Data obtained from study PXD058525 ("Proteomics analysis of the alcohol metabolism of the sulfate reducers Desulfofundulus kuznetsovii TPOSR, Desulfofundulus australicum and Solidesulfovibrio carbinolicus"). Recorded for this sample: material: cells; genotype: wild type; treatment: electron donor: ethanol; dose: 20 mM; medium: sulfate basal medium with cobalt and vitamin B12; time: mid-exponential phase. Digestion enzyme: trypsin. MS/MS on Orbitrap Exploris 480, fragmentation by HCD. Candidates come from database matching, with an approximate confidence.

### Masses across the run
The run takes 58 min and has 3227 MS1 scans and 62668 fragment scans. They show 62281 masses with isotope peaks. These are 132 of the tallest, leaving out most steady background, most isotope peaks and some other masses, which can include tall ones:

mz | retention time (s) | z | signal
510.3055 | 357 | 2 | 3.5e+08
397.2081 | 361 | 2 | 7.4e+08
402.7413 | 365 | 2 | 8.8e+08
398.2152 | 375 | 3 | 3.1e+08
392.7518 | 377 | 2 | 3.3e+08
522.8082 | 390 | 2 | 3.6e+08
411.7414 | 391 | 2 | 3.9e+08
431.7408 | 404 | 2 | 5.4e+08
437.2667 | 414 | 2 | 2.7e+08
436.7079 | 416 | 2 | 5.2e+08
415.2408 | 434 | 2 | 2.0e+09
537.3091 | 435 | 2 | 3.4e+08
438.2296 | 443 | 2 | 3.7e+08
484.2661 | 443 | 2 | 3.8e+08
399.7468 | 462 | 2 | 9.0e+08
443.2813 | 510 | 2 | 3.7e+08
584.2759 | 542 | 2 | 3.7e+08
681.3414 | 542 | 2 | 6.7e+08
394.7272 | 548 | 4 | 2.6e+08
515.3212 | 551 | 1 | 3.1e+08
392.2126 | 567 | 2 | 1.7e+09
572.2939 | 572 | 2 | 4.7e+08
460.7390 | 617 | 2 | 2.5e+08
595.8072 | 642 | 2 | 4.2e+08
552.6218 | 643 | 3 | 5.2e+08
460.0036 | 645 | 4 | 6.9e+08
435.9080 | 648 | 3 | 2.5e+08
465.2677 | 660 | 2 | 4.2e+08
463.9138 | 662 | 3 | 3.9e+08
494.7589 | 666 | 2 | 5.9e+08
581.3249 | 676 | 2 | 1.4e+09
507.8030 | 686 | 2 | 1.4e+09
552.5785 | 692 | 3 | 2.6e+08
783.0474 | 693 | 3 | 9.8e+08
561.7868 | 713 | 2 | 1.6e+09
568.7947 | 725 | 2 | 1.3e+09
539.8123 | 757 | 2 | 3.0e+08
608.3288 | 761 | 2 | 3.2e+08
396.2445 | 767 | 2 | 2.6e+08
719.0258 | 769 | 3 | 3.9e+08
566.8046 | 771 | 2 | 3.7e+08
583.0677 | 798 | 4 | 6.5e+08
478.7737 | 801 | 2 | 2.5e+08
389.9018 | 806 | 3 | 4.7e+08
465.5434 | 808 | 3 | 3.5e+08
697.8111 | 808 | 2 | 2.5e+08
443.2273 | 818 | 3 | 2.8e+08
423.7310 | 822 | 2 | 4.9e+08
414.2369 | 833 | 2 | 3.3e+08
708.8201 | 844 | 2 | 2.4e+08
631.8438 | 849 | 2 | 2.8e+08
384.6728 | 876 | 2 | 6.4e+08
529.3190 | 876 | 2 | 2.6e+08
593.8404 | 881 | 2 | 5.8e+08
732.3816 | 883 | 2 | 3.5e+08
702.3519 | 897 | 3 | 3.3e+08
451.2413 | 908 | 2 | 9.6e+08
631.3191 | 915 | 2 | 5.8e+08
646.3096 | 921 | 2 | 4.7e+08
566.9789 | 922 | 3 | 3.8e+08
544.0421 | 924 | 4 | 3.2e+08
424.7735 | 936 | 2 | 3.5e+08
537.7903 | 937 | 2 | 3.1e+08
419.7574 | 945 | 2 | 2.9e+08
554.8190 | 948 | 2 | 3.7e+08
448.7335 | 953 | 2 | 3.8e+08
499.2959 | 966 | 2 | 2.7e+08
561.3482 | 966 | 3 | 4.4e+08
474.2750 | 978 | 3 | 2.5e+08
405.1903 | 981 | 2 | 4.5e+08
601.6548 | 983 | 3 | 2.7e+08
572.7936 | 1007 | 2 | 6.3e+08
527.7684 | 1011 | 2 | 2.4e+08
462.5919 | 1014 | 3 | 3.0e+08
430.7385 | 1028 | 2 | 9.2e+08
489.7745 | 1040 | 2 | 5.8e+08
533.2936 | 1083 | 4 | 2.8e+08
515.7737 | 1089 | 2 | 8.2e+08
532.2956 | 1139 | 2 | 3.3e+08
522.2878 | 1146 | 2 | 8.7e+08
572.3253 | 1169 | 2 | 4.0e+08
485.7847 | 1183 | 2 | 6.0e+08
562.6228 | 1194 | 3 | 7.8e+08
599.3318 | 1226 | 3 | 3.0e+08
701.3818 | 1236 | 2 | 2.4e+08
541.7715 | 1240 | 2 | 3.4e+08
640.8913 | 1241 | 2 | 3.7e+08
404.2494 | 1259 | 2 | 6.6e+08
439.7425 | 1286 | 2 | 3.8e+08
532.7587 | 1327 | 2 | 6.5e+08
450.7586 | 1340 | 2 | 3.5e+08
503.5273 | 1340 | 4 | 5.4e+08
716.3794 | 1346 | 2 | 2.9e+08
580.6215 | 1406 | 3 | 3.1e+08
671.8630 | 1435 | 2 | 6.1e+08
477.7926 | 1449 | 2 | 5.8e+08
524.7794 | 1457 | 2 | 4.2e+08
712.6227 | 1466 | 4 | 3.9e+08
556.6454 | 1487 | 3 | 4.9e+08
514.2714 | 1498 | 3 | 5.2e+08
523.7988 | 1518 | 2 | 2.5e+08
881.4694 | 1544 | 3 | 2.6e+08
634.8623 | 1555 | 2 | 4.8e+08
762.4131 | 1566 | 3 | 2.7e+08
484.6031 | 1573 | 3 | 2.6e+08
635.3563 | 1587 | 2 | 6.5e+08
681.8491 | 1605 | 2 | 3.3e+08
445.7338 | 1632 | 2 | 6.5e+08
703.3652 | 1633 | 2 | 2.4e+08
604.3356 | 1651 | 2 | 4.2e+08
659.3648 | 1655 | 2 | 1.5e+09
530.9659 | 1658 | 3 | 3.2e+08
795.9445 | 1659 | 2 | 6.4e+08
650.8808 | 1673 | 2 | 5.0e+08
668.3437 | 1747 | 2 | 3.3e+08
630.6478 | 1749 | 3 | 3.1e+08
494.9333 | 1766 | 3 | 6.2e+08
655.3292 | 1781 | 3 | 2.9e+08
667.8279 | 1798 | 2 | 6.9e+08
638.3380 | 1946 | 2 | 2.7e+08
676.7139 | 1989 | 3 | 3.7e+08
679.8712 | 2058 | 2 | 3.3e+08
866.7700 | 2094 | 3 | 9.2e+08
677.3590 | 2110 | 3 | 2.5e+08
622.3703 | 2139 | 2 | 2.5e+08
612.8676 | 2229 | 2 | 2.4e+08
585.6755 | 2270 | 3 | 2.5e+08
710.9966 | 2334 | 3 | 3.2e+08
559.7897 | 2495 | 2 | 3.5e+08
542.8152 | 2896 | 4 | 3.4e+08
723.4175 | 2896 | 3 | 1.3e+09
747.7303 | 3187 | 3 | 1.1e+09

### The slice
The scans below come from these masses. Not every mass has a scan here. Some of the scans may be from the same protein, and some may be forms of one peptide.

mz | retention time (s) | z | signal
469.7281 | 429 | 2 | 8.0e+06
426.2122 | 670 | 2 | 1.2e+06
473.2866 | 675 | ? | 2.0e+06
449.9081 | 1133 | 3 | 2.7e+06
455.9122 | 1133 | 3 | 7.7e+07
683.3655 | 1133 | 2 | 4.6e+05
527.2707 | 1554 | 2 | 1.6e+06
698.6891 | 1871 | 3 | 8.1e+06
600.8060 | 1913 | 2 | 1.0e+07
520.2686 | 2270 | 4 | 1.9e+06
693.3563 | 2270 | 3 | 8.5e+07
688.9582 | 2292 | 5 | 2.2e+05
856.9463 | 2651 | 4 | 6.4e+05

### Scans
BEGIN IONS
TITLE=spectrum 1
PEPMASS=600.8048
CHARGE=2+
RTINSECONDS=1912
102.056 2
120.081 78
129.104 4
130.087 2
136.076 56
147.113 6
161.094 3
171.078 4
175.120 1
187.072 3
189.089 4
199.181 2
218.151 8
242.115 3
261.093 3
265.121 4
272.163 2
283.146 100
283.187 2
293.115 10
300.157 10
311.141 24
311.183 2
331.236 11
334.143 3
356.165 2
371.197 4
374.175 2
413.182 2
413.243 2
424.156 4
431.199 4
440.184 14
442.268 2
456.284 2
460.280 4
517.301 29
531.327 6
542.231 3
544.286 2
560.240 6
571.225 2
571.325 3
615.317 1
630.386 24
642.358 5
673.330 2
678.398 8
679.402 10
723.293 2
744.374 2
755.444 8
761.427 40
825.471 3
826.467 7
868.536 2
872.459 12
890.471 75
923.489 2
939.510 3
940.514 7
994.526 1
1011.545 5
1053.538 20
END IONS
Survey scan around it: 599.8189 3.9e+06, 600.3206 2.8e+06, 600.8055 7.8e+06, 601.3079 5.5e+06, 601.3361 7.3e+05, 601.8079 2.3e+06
Likeliest peptide: FYEMLGELAK
Estimated confidence: 99%
From: ATP synthase gamma chain (atpG, A0A4P6HS73, Solidesulfovibrio carbinolicus)
Explained peaks:
* 283.146 = a2+
* 120.081 = F immonium
* 890.471 = y8+
* 136.076 = Y immonium
* 761.427 = y7+
* 517.301 = y5+
* 311.141 = b2+
* 630.386 = y6+
* 1053.538 = y9+
* 440.184 = b3+
* 872.459 = y8-H2O+
* 331.236 = y3+
* 300.157 = LGE internal
* 293.115 = YE internal
* 218.151 = y2+
* 147.113 = y1+
* 424.156 = YEM internal
* 371.197 = GELA internal
* 431.199 = EMLG internal
* 460.280 = y4+
* 129.104 = y1-H2O+
* 265.121 = YE-CO internal
* 261.093 = EM internal
* 356.165 = EML-H2O internal
* 413.243 = LGEL internal
* 374.175 = EML internal
* 442.268 = y4-H2O+
* 102.056 = E immonium
* 130.087 = y1-NH3+
* 571.225 = b4+
Apparently also in the isolation window: ADFILAPEGLR, charge 2, m/z 601.34; its peaks: y1+ 175.120, b2+ 187.072, b3+ 334.143, y5+ 571.325, y6+ 642.358, y7+ 755.444, y8+ 868.536

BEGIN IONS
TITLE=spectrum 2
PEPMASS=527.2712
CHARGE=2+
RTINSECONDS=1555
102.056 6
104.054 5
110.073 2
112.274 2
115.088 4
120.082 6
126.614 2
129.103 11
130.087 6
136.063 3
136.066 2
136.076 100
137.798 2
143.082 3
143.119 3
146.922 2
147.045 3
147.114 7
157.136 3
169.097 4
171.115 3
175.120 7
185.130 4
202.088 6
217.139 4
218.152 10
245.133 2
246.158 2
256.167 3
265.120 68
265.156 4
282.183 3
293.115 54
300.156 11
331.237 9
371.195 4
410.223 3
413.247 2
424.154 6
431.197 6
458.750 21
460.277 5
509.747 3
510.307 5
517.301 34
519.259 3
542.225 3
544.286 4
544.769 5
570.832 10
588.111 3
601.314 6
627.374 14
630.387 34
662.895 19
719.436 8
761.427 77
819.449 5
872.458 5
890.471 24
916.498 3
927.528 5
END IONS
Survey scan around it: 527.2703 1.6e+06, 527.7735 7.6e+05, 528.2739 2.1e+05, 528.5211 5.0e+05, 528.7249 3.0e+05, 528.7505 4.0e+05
Against scan 1, the neutral mass is about 147.07 Da lighter. Shared peaks include that scan's y1+, y2+, y3+, y4+, y5+, y6+, y7+ and y8+. Moved by the same mass: scan 1's b3+ to 293.115 (b2+ here), b4+ to 424.154 (b3+ here).
Likeliest peptide: YEMLGELAK
Estimated confidence: 99%
From: ATP synthase gamma chain (atpG, A0A4P6HS73, Solidesulfovibrio carbinolicus)
Explained peaks:
* 136.076 = Y immonium
* 761.427 = y7+
* 265.120 = a2+
* 293.115 = b2+
* 630.387 = y6+
* 517.301 = y5+
* 890.471 = y8+
* 129.103 = y1-H2O+
* 300.156 = LGE internal
* 218.152 = y2+
* 331.237 = y3+
* 147.114 = y1+
* 424.154 = b3+
* 431.197 = EMLG internal
* 130.087 = y1-NH3+
* 102.056 = E immonium
* 872.458 = y8-H2O+
* 460.277 = y4+
* 104.054 = M immonium
* 185.130 = LA internal
* 371.195 = GELA internal
* 217.139 = ML-CO internal
* 157.136 = LA-CO internal
* 171.115 = LG internal
* 143.119 = LG-CO internal
* 245.133 = ML internal

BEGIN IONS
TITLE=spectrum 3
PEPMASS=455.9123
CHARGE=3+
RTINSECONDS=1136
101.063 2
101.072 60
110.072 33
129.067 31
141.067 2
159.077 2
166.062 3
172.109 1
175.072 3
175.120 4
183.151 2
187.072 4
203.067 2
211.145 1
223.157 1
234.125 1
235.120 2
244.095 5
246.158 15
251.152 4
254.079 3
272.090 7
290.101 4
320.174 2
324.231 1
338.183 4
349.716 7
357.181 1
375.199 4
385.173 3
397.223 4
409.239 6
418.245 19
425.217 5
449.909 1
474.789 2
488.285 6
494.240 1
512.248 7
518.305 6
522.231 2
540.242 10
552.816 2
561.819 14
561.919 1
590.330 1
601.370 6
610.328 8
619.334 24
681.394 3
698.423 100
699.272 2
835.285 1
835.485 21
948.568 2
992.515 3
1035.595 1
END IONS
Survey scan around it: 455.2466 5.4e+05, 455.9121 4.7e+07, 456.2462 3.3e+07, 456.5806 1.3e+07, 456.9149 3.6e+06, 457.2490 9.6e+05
Likeliest peptide: GADSSIHPLLEAR
Estimated confidence: 99%
From: ATP synthase gamma chain (atpG, A0A4P6HS73, Solidesulfovibrio carbinolicus)
Explained peaks:
* 698.423 = y6+
* 101.072 = a2+
* 110.072 = H immonium
* 129.067 = b2+
* 619.334 = y11++
* 835.485 = y7+
* 418.245 = y7++
* 246.158 = y2+
* 561.819 = y10++
* 610.328 = y11-H2O++
* 272.090 = DSS-H2O internal
* 349.716 = y6++
* 518.305 = y9++
* 409.239 = y7-H2O++
* 488.285 = y4+
* 601.370 = y5+
* 244.095 = b3+
* 425.217 = SSIH internal
* 375.199 = y3+
* 175.120 = y1+
* 338.183 = SIH internal
* 290.101 = DSS internal
* 187.072 = AD internal
* 251.152 = IH internal
* 175.072 = SS internal
* 681.394 = y6-NH3+
* 203.067 = DS internal
* 474.789 = y8++
* 320.174 = SIH-H2O internal
* 159.077 = AD-CO internal
* 552.816 = y10-H2O++
* 235.120 = HP internal
* 948.568 = y8+
* 183.151 = PL-CO internal
* 449.909 = p-H2O+++
* 211.145 = PL internal
* 1035.595 = y9+
* 324.231 = PLL internal
* 223.157 = IH-CO internal

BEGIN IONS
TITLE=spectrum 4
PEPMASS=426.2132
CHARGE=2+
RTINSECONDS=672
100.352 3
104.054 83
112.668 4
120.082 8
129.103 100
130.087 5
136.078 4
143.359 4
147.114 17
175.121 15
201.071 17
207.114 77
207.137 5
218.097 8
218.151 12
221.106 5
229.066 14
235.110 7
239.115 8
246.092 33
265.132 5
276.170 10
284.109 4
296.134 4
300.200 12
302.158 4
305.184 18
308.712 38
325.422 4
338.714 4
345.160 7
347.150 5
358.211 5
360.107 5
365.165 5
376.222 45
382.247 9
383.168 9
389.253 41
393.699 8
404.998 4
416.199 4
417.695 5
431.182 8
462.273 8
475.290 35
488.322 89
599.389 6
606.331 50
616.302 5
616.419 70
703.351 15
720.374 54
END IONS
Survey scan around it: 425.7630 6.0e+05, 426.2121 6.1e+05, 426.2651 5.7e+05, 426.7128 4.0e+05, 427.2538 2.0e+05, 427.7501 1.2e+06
Likeliest peptide: MNMVASAK
Estimated confidence: 99%
From: ATP synthase gamma chain (atpG, A0A4P6HS73, Solidesulfovibrio carbinolicus)
Explained peaks:
* 129.103 = y1-H2O+
* 104.054 = M immonium
* 720.374 = y7+
* 606.331 = y6+
* 376.222 = y4+
* 475.290 = y5+
* 246.092 = b2+
* 305.184 = y3+
* 147.114 = y1+
* 703.351 = y7-NH3+
* 229.066 = b2-NH3+
* 218.151 = y2+
* 218.097 = a2+
* 345.160 = NMV internal
* 417.695 = p-NH3++
* 130.087 = y1-NH3+
* 358.211 = y4-H2O+
* 360.107 = b3-NH3+
* 416.199 = NMVA internal
* 302.158 = MVA internal

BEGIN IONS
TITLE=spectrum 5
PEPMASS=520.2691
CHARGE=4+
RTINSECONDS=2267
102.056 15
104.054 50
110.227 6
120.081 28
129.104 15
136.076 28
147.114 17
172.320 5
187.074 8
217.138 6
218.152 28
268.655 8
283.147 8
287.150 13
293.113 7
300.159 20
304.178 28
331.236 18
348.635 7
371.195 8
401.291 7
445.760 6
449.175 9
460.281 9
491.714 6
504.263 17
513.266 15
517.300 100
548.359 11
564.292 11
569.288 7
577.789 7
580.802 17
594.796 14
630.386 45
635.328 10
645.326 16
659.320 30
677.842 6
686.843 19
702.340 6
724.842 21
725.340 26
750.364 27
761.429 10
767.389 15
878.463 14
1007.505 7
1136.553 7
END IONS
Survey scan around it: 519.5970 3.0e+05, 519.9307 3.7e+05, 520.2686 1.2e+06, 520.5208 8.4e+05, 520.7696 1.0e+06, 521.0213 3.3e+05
Relative to scan 1, the neutral mass is about 877.45 Da heavier. Recurring here: scan 1's y1+, y2+, y3+, y4+, y5+, y6+ and y7+.
Likeliest peptide: FRPYADKFYEMLGELAK
Estimated confidence: 99%
From: ATP synthase gamma chain (atpG, A0A4P6HS73, Solidesulfovibrio carbinolicus)
Explained peaks:
* 517.300 = y5+
* 104.054 = M immonium
* 630.386 = y6+
* 659.320 = b10++
* 136.076 = Y immonium
* 120.081 = F immonium
* 218.152 = y2+
* 304.178 = b2+
* 750.364 = b6+
* 725.340 = b11++ isotope
* 724.842 = b11++
* 300.159 = LGE internal
* 331.236 = y3+
* 147.114 = y1+
* 504.263 = b8-H2O++
* 102.056 = E immonium
* 129.104 = y1-H2O+
* 513.266 = b8++
* 878.463 = b7+
* 594.796 = b9++
* 287.150 = b2-NH3+
* 564.292 = b4+
* 635.328 = b5+
* 761.429 = y7+
* 460.281 = y4+
* 187.074 = AD internal
* 371.195 = GELA internal
* 293.113 = YE internal
* 1007.505 = b8-H2O+

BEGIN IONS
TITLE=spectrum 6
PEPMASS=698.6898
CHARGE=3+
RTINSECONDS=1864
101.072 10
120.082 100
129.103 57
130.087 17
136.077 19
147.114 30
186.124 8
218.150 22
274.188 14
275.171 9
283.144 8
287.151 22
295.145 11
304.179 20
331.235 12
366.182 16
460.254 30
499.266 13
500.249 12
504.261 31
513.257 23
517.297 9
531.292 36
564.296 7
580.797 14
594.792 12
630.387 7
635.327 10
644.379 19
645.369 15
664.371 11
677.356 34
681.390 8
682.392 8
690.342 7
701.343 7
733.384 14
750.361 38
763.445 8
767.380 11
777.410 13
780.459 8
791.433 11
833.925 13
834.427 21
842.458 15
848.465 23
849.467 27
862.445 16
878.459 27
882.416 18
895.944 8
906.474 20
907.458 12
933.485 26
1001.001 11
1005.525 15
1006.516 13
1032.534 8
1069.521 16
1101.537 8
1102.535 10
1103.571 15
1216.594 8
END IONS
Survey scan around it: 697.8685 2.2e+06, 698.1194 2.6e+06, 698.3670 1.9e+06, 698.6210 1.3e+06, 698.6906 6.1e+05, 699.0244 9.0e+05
Compared with scan 5, the neutral mass is about 16.00 Da heavier. The peaks in common include scan 5's b7+, b8++, b9++, y1+, y2+, y3+, y5+ and y6+.
Likeliest peptide: FRPYADKFYEM[+15.9949]LGELAK
Estimated confidence: 99%
From: ATP synthase gamma chain (atpG, A0A4P6HS73, Solidesulfovibrio carbinolicus)
Explained peaks:
* 120.082 = F immonium
* 129.103 = y1-H2O+
* 750.361 = b6+
* 677.356 = p-CH4SO+++
* 504.261 = b8-H2O++
* 147.114 = y1+
* 878.459 = b7+
* 513.257 = b8++
* 287.151 = b2-NH3+
* 218.150 = y2+
* 906.474 = y8+
* 304.179 = b2+
* 136.077 = Y immonium
* 882.416 = b14++
* 130.087 = y1-NH3+
* 1069.521 = y9+
* 1005.525 = y9-CH4SO+
* 777.410 = y7+
* 594.792 = b9++
* 331.235 = y3+
* 635.327 = b5+
* 517.297 = y5+
* 895.944 = y15++
* 1216.594 = y10+
* 564.296 = b4+
* 630.387 = y6+
Apparently also in the isolation window: AEGKNPLTIDSKAPAGDFQGFLAGEVR, charge 4, m/z 697.87; its peaks: y2+ 274.188, y4+ 460.254, b5+ 500.249, y5+ 531.292, y6+ 644.379, y8+ 848.465

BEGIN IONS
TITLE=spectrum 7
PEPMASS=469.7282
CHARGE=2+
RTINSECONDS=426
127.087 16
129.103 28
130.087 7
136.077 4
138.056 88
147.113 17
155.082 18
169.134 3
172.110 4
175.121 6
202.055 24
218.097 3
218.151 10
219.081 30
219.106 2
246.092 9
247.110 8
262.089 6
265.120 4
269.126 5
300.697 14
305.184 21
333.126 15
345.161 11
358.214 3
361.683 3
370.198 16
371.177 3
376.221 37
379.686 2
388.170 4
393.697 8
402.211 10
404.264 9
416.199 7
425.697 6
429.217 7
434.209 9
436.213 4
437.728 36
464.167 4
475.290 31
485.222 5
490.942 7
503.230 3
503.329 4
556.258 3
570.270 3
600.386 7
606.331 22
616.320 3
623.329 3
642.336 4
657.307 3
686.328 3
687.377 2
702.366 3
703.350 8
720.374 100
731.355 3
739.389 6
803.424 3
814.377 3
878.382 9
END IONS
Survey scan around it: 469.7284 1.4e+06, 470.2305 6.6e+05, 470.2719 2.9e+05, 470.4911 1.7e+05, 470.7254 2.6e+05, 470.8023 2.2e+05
Relative to scan 4, the neutral mass is about 87.03 Da heavier. The peaks in common include that scan's y1+, y2+, y3+, y4+, y5+, y6+ and y7+. Shifted by that mass: scan 4's b2+ to 333.126 (b3+ here).
Likeliest peptide: AM[+15.9949]NMVASAK
Estimated confidence: 99%
From: ATP synthase gamma chain (atpG, A0A4P6HS73, Solidesulfovibrio carbinolicus)
Explained peaks:
* 720.374 = y7+
* 376.221 = y4+
* 437.728 = p-CH4SO++
* 475.290 = y5+
* 219.081 = b2+
* 129.103 = y1-H2O+
* 606.331 = y6+
* 305.184 = y3+
* 155.082 = b2-CH4SO+
* 147.113 = y1+
* 333.126 = b3+
* 345.161 = NMV internal
* 218.151 = y2+
* 402.211 = y8-CH4SO++
* 434.209 = y8++
* 246.092 = NM internal
* 703.350 = y7-NH3+
* 416.199 = NMVA internal
* 130.087 = y1-NH3+
* 425.697 = y8-NH3++
* 262.089 = M[+15.9949]N internal
* 269.126 = b3-CH4SO+
* 464.167 = b4+
* 702.366 = y7-H2O+
* 358.214 = y4-H2O+
* 657.307 = b7-CH4SO+
* 570.270 = b6-CH4SO+
* 218.097 = NM-CO internal

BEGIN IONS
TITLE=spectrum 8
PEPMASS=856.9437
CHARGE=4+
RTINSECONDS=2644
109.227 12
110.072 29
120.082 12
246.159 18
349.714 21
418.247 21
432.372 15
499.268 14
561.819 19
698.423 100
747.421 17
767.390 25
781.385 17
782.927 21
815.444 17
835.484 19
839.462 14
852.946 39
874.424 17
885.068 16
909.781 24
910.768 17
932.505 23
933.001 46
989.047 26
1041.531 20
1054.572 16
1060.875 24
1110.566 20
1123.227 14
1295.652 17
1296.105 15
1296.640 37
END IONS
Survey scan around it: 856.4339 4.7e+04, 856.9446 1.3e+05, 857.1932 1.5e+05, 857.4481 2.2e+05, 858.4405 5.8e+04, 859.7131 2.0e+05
Against scan 3, this peptide measures about 2059.03 Da heavier. The peaks in common include scan 3's y2+, y6+, y6++, y7+, y7++ and y10++.
Likeliest peptide: FRPYADKFYEMLGELAKGADSSIHPLLEAR
Estimated confidence: 90%
From: ATP synthase gamma chain (atpG, A0A4P6HS73, Solidesulfovibrio carbinolicus)
Explained peaks:
* 698.423 = y6+
* 933.001 = y18++ isotope
* 110.072 = H immonium
* 989.047 = y19++
* 909.781 = b24+++
* 932.505 = y18++
* 782.927 = y15++
* 418.247 = y7++
* 349.714 = y6++
* 1110.566 = y21-NH3++
* 835.484 = y7+
* 561.819 = y10++
* 246.159 = y2+
* 747.421 = y14++
* 781.385 = b12++
* 874.424 = b14++
* 1295.652 = b23++
* 1054.572 = y20++
* 839.462 = y16++
* 120.082 = F immonium

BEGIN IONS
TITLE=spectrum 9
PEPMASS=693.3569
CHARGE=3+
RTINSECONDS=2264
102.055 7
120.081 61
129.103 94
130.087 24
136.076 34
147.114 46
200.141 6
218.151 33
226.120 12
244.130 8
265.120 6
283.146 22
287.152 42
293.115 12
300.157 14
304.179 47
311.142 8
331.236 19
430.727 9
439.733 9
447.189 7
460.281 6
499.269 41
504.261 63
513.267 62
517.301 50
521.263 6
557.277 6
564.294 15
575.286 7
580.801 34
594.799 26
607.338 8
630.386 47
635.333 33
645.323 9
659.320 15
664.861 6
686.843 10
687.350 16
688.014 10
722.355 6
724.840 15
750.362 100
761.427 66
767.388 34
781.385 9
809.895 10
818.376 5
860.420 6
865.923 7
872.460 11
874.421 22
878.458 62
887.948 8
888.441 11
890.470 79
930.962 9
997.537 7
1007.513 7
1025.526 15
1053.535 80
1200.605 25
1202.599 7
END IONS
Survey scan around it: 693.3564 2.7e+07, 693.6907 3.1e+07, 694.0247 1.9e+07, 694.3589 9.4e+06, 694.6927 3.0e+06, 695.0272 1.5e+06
Same neutral mass as scan 5, at another charge and at about the same time. Recurring here: that scan's b11++, y1+, y2+, y3+, y4+, y5+, y6+ and y7+.
Likeliest peptide: FRPYADKFYEMLGELAK
Estimated confidence: 99%
From: ATP synthase gamma chain (atpG, A0A4P6HS73, Solidesulfovibrio carbinolicus)
Explained peaks:
* 750.362 = b6+
* 129.103 = y1-H2O+
* 1053.535 = y9+
* 890.470 = y8+
* 761.427 = y7+
* 504.261 = b8-H2O++
* 513.267 = b8++
* 878.458 = b7+
* 120.081 = F immonium
* 517.301 = y5+
* 630.386 = y6+
* 304.179 = b2+
* 147.114 = y1+
* 287.152 = b2-NH3+
* 136.076 = Y immonium
* 218.151 = y2+
* 635.333 = b5+
* 594.799 = b9++
* 1200.605 = y10+
* 130.087 = y1-NH3+
* 874.421 = b14++
* 283.146 = FY-CO internal
* 331.236 = y3+
* 687.350 = p-H2O+++
* 564.294 = b4+
* 1025.526 = b8+
* 724.840 = b11++
* 659.320 = b10++
* 300.157 = LGE internal
* 293.115 = YE internal
* 872.460 = y8-H2O+
* 809.895 = b13++
* 430.727 = b7-H2O++
* 781.385 = b12++
* 439.733 = b7++
* 930.962 = b15++
* 887.948 = y15++
* 311.142 = FY internal
* 607.338 = a5+
* 244.130 = DK internal
* 447.189 = PYAD internal
* 997.537 = a8+
* 102.055 = E immonium
* 575.286 = PYADK internal
* 1007.513 = b8-H2O+
* 722.355 = PYADKF internal
* 265.120 = YE-CO internal
* 460.281 = y4+
* 200.141 = y2-H2O+

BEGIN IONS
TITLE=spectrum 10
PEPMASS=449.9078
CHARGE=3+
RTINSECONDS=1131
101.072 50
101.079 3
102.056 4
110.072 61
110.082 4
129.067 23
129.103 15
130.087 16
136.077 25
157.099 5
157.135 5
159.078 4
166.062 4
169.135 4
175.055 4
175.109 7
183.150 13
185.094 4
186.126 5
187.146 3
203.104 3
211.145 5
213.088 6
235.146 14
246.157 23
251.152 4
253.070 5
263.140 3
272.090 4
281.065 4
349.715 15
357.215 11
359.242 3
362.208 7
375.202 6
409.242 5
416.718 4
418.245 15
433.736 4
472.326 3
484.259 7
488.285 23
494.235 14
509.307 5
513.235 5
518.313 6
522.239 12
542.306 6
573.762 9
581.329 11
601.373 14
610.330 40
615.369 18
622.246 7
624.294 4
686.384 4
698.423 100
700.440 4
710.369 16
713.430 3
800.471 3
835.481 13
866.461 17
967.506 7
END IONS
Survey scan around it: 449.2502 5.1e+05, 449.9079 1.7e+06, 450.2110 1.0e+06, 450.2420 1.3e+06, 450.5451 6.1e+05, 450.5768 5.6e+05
Likeliest peptide: GAD[-18.0106]SSIHPLLEAR
Estimated confidence: 35%
Could also be: GADSS[-18.0106]IHPLLEAR, probability 30%; GADS[-18.0106]SIHPLLEAR, probability 25%
Localization is not certain.
From: ATP synthase gamma chain (atpG, A0A4P6HS73, Solidesulfovibrio carbinolicus)
Explained peaks for the leading candidate:
* 698.423 = y6+
* 110.072 = H immonium
* 101.072 = a2+
* 610.330 = y11++
* 129.067 = b2+
* 488.285 = y4+
* 246.157 = y2+
* 418.245 = y7++
* 349.715 = y6++
* 601.373 = y5+
* 835.481 = y7+
* 183.150 = PL-CO internal
* 375.202 = y3+
* 409.242 = y7-H2O++
* 513.235 = b6+
* 211.145 = PL internal
* 272.090 = D[-18.0106]SS internal
* 251.152 = IH internal
* 102.056 = E immonium

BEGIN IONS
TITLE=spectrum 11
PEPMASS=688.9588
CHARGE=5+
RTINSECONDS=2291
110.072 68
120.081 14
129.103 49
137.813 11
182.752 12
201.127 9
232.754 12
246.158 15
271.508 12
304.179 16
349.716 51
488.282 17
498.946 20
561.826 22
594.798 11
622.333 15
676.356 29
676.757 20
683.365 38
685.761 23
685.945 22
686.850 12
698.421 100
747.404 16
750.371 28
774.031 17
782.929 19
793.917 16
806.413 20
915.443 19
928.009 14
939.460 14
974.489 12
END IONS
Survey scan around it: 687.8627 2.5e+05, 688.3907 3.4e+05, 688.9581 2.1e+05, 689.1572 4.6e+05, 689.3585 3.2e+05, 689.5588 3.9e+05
Against scan 8, this peptide measures about 16.01 Da heavier. Recurring here: scan 8's y2+, y6+, y6++, y10++, y14++ and y15++.
Likeliest peptide: FRPYADKFYEM[+15.9949]LGELAKGADSSIHPLLEAR
Estimated confidence: 90%
From: ATP synthase gamma chain (atpG, A0A4P6HS73, Solidesulfovibrio carbinolicus)
Explained peaks:
* 698.421 = y6+
* 110.072 = H immonium
* 349.716 = y6++
* 683.365 = y13++
* 750.371 = b6+
* 561.826 = y10++
* 782.929 = y15++
* 488.282 = y4+
* 304.179 = b2+
* 747.404 = y14++
* 246.158 = y2+
* 120.081 = F immonium
* 974.489 = b16++
* 594.798 = b9++

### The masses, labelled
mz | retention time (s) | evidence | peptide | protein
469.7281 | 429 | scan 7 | AM[+15.9949]NMVASAK | atpG
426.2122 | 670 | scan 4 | MNMVASAK | atpG
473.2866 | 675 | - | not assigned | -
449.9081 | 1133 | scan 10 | GAD[-18.0106]SSIHPLLEAR (site uncertain) | atpG
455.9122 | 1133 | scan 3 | GADSSIHPLLEAR | atpG
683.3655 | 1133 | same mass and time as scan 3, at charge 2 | GADSSIHPLLEAR | atpG
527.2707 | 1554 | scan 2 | YEMLGELAK | atpG
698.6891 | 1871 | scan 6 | FRPYADKFYEM[+15.9949]LGELAK | atpG
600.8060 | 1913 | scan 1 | FYEMLGELAK | atpG
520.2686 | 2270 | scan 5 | FRPYADKFYEMLGELAK | atpG
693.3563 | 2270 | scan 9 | FRPYADKFYEMLGELAK | atpG
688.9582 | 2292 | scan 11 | FRPYADKFYEM[+15.9949]LGELAKGADSSIHPLLEAR | atpG
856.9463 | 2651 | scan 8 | FRPYADKFYEMLGELAKGADSSIHPLLEAR | atpG

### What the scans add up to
- Scans 1, 2, 3, 4, 5, 6, 7, 8, 9, 10 and 11: 7 peptides of ATP synthase gamma chain (atpG, A0A4P6HS73, Solidesulfovibrio carbinolicus). These scans cover residues 23-31 and 42-71 of its 293 residues.